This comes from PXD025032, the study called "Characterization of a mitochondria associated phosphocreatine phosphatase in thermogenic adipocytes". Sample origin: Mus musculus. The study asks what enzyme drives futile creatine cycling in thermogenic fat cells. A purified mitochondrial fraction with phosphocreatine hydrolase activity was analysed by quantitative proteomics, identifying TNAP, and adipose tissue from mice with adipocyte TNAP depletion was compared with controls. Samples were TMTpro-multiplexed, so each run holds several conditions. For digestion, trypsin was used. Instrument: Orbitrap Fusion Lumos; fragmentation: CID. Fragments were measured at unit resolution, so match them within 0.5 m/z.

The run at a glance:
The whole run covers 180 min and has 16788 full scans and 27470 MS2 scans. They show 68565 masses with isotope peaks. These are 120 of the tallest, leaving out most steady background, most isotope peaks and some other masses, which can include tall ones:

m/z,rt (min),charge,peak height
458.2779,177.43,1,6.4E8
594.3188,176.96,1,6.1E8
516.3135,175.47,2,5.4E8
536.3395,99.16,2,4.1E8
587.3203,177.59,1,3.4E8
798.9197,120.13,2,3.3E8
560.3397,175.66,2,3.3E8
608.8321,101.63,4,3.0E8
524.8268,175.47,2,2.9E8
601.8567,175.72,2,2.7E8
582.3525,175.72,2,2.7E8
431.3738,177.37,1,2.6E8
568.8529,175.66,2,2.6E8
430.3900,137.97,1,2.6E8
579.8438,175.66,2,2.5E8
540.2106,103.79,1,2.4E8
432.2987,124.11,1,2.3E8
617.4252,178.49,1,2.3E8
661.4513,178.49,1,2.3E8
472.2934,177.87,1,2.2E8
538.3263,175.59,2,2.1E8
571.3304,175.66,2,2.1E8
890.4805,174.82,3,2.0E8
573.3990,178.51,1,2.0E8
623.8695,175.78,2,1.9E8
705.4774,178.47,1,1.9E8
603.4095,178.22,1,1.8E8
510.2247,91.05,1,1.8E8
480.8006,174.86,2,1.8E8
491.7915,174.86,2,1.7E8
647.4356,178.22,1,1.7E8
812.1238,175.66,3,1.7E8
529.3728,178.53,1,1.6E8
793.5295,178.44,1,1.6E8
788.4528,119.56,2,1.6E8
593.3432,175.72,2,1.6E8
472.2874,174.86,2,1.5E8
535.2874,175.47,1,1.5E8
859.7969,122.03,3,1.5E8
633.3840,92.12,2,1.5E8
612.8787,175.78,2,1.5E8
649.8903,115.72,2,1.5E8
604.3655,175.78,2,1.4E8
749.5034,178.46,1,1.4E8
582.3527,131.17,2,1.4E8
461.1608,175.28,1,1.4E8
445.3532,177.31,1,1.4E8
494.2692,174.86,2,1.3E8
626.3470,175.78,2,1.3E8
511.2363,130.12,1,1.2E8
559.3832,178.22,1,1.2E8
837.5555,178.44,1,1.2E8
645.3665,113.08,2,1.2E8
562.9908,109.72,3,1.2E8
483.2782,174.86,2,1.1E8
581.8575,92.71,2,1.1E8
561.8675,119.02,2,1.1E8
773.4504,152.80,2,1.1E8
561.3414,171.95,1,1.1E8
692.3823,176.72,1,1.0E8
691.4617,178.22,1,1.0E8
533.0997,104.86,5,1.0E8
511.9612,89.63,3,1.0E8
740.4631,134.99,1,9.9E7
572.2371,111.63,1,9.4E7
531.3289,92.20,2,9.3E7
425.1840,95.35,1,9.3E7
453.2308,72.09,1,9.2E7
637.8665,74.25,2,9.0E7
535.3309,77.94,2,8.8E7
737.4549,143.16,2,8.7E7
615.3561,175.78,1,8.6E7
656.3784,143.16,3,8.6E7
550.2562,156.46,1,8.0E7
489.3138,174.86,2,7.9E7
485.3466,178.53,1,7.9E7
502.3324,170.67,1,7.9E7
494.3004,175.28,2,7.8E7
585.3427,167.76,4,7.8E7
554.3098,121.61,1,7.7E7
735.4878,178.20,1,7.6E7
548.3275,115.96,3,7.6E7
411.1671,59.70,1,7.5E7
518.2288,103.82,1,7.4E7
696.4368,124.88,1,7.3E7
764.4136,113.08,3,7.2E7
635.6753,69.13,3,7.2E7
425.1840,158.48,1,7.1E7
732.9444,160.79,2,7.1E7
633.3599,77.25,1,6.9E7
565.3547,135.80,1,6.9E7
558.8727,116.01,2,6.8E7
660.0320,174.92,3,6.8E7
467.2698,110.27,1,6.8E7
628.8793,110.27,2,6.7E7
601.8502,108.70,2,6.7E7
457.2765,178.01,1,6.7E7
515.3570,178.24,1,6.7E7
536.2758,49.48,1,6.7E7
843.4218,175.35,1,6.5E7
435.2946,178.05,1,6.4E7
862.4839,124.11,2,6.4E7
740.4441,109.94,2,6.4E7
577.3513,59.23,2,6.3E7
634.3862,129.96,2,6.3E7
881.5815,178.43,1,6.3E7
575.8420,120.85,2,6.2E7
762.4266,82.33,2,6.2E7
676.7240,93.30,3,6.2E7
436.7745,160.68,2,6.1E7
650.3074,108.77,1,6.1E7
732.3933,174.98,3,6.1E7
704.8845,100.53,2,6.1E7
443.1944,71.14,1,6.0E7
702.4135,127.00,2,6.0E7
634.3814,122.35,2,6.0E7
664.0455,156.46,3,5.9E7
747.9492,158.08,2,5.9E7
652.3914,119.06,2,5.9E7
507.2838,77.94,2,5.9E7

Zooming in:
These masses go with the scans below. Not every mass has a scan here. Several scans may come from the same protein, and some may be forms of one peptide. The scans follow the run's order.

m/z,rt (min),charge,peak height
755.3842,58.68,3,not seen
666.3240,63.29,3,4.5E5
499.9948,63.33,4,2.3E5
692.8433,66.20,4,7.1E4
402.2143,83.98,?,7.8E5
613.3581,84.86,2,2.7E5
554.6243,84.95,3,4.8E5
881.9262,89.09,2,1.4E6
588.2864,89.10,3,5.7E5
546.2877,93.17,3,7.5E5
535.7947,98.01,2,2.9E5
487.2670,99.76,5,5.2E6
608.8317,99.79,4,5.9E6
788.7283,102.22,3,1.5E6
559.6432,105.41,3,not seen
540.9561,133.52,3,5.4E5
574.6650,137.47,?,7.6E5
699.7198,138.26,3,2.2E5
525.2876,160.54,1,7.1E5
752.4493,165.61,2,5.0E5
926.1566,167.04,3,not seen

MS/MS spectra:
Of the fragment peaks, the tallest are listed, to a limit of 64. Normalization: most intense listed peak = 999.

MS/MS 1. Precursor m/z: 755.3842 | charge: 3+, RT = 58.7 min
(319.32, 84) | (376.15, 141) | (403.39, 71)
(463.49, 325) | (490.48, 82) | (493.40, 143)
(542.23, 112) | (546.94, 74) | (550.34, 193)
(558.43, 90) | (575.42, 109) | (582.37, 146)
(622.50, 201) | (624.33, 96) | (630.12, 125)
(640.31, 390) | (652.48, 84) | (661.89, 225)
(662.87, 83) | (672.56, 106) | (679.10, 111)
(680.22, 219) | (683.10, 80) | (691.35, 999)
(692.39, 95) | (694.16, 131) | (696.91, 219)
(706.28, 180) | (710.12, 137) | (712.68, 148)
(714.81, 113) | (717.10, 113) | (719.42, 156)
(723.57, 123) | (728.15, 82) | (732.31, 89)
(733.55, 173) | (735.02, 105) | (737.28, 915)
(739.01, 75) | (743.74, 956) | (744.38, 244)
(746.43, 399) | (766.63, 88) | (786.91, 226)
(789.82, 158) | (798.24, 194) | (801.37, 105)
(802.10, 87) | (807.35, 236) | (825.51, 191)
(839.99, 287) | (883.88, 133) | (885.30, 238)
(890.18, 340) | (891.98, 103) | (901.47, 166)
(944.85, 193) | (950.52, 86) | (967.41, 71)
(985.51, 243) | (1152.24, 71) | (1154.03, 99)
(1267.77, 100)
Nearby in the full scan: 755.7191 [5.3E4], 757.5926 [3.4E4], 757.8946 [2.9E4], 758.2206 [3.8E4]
Fragment matches:
* 376.15 = y1
* 463.49 = y2
* 550.34 = y3
* 640.31 = y11++
* 732.31 = y13++
* 789.82 = y14++
* 558.43 = b3
* 801.37 = b5
* 985.51 = b7
* 1267.77 = b10
* 706.28 = b12++
* 901.47 = b16++
* 944.85 = b17++
* 967.41 = b7-H2O
Match: [+229.1629]-LQSQDPSPANGSSSESSK[+229.1629] (99%)

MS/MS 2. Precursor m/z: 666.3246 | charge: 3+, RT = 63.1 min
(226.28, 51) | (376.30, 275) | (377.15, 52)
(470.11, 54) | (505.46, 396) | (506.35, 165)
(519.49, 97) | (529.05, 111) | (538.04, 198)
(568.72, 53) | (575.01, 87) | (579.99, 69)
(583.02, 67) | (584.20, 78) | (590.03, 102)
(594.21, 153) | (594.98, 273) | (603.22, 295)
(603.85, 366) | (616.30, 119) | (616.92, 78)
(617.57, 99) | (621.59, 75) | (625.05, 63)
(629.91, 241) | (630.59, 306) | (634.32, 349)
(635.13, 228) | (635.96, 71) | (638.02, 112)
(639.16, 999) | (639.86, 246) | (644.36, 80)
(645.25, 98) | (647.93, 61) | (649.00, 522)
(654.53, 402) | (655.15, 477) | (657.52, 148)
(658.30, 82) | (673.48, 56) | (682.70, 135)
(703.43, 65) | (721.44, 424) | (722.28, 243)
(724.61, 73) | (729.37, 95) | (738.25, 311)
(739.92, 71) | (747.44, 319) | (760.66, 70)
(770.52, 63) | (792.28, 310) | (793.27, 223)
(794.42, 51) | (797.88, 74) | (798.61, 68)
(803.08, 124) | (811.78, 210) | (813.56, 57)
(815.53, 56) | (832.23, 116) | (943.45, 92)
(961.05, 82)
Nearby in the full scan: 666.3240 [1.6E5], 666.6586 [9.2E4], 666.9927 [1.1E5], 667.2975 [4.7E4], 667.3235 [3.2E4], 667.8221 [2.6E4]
Fragment matches:
* 376.30 = y1
* 505.46 = y2
* 634.32 = y3
* 721.44 = y4
* 792.28 = y5
* 519.49 = y7++
* 832.23 = b7
* 538.04 = b9++
* 603.22 = b10++
* 639.16 = b11++
* 682.70 = b12++
* 811.78 = b14++
* 616.30 = y3-H2O
* 703.43 = y4-H2O
* 629.91 = b11-H2O++
* 673.48 = b12-H2O++
* 377.15 = y1 M+1
* 506.35 = y2 M+1
* 722.28 = y4 M+1
Match: EHHLSEVQNMASEEK[+229.1629] (99%)

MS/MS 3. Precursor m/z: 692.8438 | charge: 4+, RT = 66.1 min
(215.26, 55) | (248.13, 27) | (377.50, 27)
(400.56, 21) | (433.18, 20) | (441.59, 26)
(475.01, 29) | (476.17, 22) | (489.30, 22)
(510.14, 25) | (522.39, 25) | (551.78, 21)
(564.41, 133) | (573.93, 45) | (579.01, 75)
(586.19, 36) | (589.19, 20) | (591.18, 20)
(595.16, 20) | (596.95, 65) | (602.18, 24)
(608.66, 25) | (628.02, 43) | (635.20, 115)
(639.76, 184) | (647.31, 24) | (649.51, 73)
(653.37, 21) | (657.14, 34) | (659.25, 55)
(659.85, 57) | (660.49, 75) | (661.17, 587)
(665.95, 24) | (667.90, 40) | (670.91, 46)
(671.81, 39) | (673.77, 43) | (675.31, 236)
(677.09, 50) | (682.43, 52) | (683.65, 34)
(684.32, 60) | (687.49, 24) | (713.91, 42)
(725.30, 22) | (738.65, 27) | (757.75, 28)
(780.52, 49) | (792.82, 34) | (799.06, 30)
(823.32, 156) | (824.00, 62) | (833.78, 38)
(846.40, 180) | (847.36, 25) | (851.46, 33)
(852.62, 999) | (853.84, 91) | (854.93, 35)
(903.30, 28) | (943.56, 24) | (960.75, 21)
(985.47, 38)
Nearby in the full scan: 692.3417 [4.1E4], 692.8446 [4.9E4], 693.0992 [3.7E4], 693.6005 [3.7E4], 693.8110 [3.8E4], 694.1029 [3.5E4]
Fragment matches: nothing assigned
Match: not identified

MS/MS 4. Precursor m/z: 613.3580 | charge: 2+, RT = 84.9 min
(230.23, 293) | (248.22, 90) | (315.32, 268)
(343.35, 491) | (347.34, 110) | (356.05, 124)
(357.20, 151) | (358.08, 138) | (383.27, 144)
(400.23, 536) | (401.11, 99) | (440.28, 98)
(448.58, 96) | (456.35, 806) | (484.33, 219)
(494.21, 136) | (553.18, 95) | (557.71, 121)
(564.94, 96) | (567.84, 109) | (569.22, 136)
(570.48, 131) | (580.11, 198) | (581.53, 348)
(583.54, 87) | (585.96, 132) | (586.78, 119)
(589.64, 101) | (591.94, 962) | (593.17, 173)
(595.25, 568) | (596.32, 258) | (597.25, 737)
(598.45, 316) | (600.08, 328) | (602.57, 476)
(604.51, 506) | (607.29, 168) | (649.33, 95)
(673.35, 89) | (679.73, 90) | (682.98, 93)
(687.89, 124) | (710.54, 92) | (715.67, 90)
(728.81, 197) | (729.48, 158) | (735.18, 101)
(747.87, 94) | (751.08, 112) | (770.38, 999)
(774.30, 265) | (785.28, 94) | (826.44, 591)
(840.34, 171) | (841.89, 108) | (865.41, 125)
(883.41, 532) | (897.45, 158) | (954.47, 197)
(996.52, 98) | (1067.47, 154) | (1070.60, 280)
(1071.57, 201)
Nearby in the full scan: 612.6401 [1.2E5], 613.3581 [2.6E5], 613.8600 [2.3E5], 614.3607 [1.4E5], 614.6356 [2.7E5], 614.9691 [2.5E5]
Fragment matches:
* 400.23 = y4
* 673.35 = y7
* 770.38 = y8
* 883.41 = y9
* 343.35 = b1
* 456.35 = b2
* 826.44 = b6
* 897.45 = b7
* 954.47 = b8
* 865.41 = y9-H2O
* 315.32 = a1
* 604.51 = p-H2O++
* 401.11 = y4 M+1
Match: [+229.1629]-ILPGSEAGPR (99%)

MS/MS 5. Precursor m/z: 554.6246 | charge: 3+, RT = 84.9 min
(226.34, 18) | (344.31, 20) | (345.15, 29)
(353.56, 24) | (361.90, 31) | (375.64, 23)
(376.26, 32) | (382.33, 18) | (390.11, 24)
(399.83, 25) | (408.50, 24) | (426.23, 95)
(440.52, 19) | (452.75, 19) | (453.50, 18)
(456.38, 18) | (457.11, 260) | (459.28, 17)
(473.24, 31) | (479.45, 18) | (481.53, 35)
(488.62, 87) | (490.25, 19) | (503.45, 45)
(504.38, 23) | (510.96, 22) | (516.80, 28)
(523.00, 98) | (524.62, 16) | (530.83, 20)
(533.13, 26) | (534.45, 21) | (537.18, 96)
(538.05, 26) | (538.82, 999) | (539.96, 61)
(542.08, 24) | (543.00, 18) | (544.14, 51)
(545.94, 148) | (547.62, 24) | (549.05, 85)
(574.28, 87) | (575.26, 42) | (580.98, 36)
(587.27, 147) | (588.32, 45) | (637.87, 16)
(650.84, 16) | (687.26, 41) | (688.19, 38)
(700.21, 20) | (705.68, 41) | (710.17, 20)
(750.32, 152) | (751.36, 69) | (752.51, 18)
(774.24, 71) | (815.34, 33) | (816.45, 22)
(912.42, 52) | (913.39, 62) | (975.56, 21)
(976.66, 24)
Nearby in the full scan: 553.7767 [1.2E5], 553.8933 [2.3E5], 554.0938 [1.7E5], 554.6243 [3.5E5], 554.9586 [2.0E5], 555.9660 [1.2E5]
Fragment matches:
* 390.11 = y3
* 574.28 = y5
* 815.34 = y8
* 912.42 = y9
* 457.11 = y9++
* 345.15 = b1
* 473.24 = b2
* 587.27 = b3
* 750.32 = b4
* 975.56 = b7
* 488.62 = b7++
* 575.26 = y5 M+1
* 588.32 = b3 M+1
* 751.36 = b4 M+1
* 816.45 = y8 M+1
Match: [+229.1629]-DQNYPGAIAIHHP (99%)

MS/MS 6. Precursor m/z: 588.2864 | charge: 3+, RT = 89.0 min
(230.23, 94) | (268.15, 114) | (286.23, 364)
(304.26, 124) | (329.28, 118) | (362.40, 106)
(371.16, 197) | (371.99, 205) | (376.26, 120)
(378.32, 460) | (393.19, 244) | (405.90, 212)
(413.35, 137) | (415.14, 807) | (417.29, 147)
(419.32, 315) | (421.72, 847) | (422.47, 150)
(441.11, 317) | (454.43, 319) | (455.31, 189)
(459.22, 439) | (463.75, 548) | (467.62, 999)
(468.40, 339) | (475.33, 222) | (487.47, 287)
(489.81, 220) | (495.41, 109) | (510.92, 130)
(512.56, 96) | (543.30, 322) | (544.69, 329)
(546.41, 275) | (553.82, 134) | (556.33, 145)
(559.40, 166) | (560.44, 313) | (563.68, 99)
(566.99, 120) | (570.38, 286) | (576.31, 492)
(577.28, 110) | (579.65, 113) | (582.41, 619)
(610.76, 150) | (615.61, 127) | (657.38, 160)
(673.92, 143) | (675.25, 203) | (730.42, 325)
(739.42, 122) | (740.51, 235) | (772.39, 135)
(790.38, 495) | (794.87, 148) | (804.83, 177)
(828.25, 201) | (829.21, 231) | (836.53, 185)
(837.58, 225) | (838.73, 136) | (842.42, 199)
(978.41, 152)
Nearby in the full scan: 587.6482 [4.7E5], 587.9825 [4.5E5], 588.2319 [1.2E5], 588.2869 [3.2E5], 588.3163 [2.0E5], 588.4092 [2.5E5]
Fragment matches:
* 304.26 = y2
* 417.29 = y3
* 546.41 = y4
* 675.25 = y5
* 790.38 = y6
* 978.41 = y8
* 489.81 = y8++
* 553.82 = y9++
* 610.76 = y10++
* 543.30 = b3
* 657.38 = b4
* 842.42 = b6
* 421.72 = b6++
* 487.47 = b7++
* 544.69 = b8++
* 673.92 = b10++
* 730.42 = b11++
* 794.87 = b12++
* 582.41 = p-H2O+++
Match: [+229.1629]-EAINQGMDEELER (99%)

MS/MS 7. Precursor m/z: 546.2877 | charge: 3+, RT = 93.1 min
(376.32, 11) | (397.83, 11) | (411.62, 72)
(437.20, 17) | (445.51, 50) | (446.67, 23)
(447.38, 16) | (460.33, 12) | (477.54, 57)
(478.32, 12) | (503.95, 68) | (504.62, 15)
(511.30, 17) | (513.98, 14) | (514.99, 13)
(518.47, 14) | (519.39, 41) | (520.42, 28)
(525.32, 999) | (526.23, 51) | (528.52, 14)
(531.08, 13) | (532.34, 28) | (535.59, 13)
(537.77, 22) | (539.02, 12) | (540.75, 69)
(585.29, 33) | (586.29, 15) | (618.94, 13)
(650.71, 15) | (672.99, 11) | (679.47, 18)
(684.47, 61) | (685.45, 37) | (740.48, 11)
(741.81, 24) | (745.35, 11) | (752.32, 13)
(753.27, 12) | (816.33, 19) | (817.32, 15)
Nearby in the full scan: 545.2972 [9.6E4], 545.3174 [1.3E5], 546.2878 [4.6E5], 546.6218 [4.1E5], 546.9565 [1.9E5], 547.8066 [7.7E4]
Fragment matches:
* 585.29 = b4
* 684.47 = b5
* 586.29 = b4 M+1
Match: [+229.1629]-LGNAVHAM[+15.9949]IM[+15.9949]YR (99%)

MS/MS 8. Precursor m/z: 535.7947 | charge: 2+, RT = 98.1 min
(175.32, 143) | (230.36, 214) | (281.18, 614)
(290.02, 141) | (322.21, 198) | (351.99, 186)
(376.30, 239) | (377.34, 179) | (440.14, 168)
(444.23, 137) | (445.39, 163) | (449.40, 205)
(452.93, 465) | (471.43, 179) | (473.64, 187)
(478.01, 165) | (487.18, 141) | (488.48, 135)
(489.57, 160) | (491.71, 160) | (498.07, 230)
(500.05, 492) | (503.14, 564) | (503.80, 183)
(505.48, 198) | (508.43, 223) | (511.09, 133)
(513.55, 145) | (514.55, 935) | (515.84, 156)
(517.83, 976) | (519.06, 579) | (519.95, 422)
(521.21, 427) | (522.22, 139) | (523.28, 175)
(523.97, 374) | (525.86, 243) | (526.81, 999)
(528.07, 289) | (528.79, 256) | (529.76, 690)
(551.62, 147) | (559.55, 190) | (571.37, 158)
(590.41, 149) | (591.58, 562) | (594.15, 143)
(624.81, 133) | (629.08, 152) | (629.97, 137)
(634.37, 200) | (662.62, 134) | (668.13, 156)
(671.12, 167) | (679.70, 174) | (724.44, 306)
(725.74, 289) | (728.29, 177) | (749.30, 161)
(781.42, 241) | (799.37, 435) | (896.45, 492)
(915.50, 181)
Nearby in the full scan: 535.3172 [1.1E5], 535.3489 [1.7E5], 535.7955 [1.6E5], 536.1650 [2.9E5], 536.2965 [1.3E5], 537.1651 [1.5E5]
Fragment matches: nothing assigned
Match: unidentified

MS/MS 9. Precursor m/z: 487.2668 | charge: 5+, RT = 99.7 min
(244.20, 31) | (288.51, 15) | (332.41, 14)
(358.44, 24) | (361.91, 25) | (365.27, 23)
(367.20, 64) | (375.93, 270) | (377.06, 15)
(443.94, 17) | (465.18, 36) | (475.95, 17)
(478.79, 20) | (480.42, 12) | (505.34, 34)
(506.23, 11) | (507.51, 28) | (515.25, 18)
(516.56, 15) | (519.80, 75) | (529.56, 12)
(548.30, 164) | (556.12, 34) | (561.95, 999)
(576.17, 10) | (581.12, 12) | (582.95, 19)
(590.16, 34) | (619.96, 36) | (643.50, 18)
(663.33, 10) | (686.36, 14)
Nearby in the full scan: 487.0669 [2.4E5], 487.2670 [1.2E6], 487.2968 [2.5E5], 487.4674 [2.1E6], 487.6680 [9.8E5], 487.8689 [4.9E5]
Fragment matches:
* 505.34 = y2
* 561.95 = y14+++
* 375.93 = b4++ or y1
* 506.23 = y2 M+1
Match: [+229.1629]-DQNYPGAIAIHHPNVAEK[+229.1629] (85%); alternatively another sequence or form (15%)

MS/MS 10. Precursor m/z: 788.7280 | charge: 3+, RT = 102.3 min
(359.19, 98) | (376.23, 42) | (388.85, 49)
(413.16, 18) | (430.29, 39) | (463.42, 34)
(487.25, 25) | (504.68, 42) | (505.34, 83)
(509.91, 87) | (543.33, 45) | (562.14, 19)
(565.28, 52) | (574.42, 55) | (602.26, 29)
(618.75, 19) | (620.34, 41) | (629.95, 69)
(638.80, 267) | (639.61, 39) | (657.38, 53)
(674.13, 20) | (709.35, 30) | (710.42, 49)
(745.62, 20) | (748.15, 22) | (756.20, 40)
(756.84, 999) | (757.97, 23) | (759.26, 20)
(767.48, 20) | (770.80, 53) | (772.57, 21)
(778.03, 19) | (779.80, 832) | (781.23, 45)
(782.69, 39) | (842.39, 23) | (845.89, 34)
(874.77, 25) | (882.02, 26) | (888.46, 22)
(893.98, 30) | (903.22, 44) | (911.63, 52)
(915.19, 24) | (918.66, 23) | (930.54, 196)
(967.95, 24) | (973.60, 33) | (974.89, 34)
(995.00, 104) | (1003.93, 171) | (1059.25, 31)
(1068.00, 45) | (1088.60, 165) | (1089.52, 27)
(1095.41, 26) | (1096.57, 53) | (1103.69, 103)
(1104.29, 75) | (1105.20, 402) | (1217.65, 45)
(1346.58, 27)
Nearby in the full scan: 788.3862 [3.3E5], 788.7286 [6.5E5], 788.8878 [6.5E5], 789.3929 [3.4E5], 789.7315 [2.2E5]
Compared with scan 6, the neutral mass is about 601.32 Da heavier. Shared peaks include scan 6's b3, b4 and b6. Moved by the same mass, divided by the ion's charge: that scan's y10++ to 911.63 (y13++ here).
Fragment matches:
* 376.23 = y1
* 505.34 = y2
* 620.34 = y3
* 388.85 = y4++
* 509.91 = y6++
* 574.42 = y7++
* 638.80 = y8++
* 911.63 = y13++
* 967.95 = y14++
* 1003.93 = y15++
* 359.19 = b1
* 430.29 = b2
* 543.33 = b3
* 657.38 = b4
* 842.39 = b6
* 973.60 = b7
* 1088.60 = b8
* 1217.65 = b9
* 1346.58 = b10
* 930.54 = b14++
* 888.46 = y5-NH3
* 1089.52 = b8 M+1
Match: [+229.1629]-EAINQGMDEELERDEK[+229.1629] (99%)

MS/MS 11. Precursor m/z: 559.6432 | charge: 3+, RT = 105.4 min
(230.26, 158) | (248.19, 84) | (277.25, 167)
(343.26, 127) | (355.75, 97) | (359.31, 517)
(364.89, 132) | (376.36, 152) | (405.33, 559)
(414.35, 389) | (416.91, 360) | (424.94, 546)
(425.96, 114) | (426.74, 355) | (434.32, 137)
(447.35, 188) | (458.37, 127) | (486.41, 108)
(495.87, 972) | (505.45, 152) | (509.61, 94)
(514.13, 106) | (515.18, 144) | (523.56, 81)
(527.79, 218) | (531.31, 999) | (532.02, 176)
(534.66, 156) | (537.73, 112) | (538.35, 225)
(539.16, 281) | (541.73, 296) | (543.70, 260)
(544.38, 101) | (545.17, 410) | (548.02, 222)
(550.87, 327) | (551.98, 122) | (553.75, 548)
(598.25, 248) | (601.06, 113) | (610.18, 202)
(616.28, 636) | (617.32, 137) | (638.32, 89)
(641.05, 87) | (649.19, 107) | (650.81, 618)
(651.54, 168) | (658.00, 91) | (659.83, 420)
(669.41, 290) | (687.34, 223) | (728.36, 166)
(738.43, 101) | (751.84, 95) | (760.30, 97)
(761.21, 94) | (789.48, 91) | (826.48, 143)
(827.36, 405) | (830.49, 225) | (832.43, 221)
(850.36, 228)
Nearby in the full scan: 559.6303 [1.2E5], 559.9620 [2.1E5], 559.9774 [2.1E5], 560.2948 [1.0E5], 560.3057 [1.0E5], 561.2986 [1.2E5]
Fragment matches:
* 359.31 = y3
* 458.37 = y4
* 616.28 = y6
* 687.34 = y7
* 850.36 = y8
* 343.26 = b1
* 728.36 = b5
* 827.36 = b6
* 495.87 = b7++
* 531.31 = b8++
* 659.83 = b11++
* 751.84 = b13++
* 598.25 = y6-H2O
* 550.87 = b9-H2O++
* 650.81 = b11-H2O++
* 553.75 = p-H2O+++
* 617.32 = y6 M+1
Match: [+229.1629]-LPSNSVYAGTVPSR (99%)

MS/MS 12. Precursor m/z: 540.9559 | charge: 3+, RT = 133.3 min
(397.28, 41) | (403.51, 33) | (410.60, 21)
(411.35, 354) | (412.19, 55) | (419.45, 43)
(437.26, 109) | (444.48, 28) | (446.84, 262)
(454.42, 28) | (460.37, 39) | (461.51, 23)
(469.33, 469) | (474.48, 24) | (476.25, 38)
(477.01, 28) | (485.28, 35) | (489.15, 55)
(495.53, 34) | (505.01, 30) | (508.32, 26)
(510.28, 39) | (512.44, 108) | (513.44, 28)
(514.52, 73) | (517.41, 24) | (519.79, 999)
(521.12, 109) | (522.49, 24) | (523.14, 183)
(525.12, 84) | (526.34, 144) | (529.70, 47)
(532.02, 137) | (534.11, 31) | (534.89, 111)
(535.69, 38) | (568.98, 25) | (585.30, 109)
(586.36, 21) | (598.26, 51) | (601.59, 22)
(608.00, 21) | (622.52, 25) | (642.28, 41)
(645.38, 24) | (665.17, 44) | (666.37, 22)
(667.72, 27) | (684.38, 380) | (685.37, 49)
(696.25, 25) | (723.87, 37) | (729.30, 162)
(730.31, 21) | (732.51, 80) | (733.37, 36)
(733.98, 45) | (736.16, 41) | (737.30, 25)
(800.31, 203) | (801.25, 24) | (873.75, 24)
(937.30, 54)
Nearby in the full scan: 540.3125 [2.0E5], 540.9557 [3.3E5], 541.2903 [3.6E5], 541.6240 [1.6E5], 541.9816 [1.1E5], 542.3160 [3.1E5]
Fragment matches:
* 485.28 = y3
* 598.26 = y4
* 729.30 = y5
* 800.31 = y6
* 469.33 = y7++
* 585.30 = b4
* 684.38 = b5
* 411.35 = b6++
* 446.84 = b7++
* 512.44 = b8++
* 723.87 = b11++
* 534.89 = p-H2O+++
* 586.36 = b4 M+1
* 685.37 = b5 M+1
* 730.31 = y5 M+1
* 801.25 = y6 M+1
Match: [+229.1629]-LGNAVHAMIM[+15.9949]YR (99%)

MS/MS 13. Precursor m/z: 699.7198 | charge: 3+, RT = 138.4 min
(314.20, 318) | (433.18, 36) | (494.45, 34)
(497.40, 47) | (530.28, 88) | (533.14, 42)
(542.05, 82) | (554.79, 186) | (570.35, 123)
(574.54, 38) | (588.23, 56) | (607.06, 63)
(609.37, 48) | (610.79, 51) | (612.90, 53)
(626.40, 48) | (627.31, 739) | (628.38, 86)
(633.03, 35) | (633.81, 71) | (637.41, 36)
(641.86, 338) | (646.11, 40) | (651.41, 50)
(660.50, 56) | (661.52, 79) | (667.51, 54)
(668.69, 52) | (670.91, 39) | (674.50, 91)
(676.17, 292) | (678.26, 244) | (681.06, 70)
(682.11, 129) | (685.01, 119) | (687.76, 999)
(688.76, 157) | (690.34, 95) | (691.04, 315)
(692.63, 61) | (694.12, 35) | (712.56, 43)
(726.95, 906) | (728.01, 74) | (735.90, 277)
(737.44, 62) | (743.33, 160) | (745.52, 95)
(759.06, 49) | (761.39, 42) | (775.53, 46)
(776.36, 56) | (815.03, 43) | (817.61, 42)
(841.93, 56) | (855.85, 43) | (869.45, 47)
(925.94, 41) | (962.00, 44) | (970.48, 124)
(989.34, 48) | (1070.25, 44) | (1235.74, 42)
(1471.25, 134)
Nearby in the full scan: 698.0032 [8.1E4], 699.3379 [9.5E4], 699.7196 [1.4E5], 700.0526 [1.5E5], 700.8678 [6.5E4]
Fragment matches:
* 433.18 = y2
* 530.28 = y3
* 627.31 = y4
* 314.20 = y4++
* 678.26 = y11++
* 533.14 = b3
* 743.33 = b5
* 542.05 = b8++
* 641.86 = b10++
* 735.90 = b12++
* 609.37 = y4-H2O
* 869.45 = y7-NH3
* 676.17 = b11-H2O++
* 726.95 = b12-H2O++
* 628.38 = y4 M+1
Match: [+229.1629]-TDSPLPLEEASTPPGK[+229.1629] (90%)

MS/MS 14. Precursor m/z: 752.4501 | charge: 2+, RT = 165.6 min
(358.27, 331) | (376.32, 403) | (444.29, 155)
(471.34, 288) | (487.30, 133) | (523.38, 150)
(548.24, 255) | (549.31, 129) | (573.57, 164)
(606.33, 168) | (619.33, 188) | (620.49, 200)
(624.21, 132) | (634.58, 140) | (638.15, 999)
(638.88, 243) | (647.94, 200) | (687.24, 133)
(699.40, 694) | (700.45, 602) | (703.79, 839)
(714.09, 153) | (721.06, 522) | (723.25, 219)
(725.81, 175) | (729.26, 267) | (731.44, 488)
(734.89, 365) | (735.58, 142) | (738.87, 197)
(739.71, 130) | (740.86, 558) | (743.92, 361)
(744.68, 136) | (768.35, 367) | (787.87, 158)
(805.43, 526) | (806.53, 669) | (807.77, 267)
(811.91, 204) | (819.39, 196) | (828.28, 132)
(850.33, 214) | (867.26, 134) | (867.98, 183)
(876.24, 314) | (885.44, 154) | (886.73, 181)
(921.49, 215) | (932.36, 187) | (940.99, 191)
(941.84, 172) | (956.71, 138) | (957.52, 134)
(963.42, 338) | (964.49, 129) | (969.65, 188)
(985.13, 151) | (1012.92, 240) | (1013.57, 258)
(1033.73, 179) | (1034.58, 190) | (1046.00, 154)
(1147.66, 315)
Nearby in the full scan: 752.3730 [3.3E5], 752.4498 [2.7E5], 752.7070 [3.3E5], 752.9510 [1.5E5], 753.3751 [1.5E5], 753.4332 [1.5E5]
Fragment matches:
* 376.32 = y1
* 548.24 = y3
* 619.33 = y4
* 805.43 = y5
* 1033.73 = y7
* 358.27 = b1
* 471.34 = b2
* 699.40 = b4
* 885.44 = b5
* 743.92 = p-H2O++
Match: [+229.1629]-QILDWAATK[+229.1629] (98%)

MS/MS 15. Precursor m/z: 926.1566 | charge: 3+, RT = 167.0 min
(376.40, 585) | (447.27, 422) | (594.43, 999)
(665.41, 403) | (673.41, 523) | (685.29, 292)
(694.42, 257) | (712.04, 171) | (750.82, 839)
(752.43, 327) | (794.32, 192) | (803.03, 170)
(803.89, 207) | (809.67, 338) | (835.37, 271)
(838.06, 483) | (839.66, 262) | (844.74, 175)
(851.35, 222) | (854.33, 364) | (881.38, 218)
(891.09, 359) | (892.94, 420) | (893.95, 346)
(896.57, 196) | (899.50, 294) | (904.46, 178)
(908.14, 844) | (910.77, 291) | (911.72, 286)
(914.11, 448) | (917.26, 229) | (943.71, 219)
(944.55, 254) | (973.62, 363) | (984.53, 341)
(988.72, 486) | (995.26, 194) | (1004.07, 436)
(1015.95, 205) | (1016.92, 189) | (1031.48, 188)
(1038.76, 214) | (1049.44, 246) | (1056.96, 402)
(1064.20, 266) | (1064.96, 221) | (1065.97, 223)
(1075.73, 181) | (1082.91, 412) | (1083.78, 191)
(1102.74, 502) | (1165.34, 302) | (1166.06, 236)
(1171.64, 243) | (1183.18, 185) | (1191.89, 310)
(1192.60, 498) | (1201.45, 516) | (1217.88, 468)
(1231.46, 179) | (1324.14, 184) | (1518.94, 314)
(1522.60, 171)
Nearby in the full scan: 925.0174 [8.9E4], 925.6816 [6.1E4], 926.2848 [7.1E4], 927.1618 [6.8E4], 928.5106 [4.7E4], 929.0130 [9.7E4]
Fragment matches:
* 376.40 = y1
* 447.27 = y2
* 594.43 = y3
* 665.41 = y4
* 752.43 = y5
* 809.67 = y6
* 910.77 = y7
* 1171.64 = y10
* 838.06 = y15++
* 917.26 = y17++
* 973.62 = y18++
* 673.41 = b5
* 944.55 = b8
* 1031.48 = b9
* 1217.88 = b11
* 1518.94 = b14
* 803.89 = b15++
* 984.53 = b19++
* 1056.96 = b21++
* 1166.06 = b23++
* 1201.45 = b24++
* 694.42 = b13-H2O++
* 1004.07 = b20-H2O++
Match: [+229.1629]-SGVTVSALSADTSLSSSSTGSAFAK[+229.1629] (99%)

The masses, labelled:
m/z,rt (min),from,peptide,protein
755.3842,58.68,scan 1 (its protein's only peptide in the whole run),[+229.1629]-LQSQDPSPANGSSSESSK[+229.1629],Slc36a2 (rests on one peptide)
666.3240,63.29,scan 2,EHHLSEVQNMASEEK[+229.1629],Idh3b
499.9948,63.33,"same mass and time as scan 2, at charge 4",EHHLSEVQNMASEEK[+229.1629],Idh3b
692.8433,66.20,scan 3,unknown,-
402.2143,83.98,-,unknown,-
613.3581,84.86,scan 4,[+229.1629]-ILPGSEAGPR,Eng
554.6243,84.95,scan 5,[+229.1629]-DQNYPGAIAIHHP,"Protease 1 (P15636) of Achromobacter lyticus, a contaminant"
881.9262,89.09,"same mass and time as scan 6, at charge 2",[+229.1629]-EAINQGMDEELER,Pdhb
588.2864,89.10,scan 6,[+229.1629]-EAINQGMDEELER,Pdhb
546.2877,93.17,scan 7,[+229.1629]-LGNAVHAM[+15.9949]IM[+15.9949]YR,Cpt1b
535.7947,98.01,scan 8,unknown,-
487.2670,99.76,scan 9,[+229.1629]-DQNYPGAIAIHHPNVAEK[+229.1629],"Protease 1 (P15636) of Achromobacter lyticus, a contaminant"
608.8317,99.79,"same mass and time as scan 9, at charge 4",[+229.1629]-DQNYPGAIAIHHPNVAEK[+229.1629],"Protease 1 (P15636) of Achromobacter lyticus, a contaminant"
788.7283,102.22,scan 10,[+229.1629]-EAINQGMDEELERDEK[+229.1629],Pdhb
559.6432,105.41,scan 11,[+229.1629]-LPSNSVYAGTVPSR,Mavs
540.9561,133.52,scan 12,[+229.1629]-LGNAVHAMIM[+15.9949]YR,Cpt1b
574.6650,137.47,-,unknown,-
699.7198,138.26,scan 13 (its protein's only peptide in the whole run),[+229.1629]-TDSPLPLEEASTPPGK[+229.1629],Tmem115 (rests on one peptide)
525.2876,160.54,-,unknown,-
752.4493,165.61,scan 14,[+229.1629]-QILDWAATK[+229.1629],Eng
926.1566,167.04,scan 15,[+229.1629]-SGVTVSALSADTSLSSSSTGSAFAK[+229.1629],Mavs

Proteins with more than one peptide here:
- Scans 4 and 14: 2 peptides of Endoglin (Eng, Q63961). These scans cover residues 147-155 and 225-234 of its 653 residues.
- Scans 5 and 9: 2 peptides of Protease 1 (P15636, Achromobacter lyticus), a common contaminant. These scans cover residues 343-360 of its 653 residues.
- Scans 6 and 10: 2 peptides of Pyruvate dehydrogenase E1 component subunit beta, mitochondrial (Pdhb, Q9D051). These scans cover residues 37-52 of its 359 residues.
- Scans 11 and 15: 2 peptides of Mitochondrial antiviral-signaling protein (Mavs, Q8VCF0). These scans cover residues 239-263 and 326-339 of its 503 residues.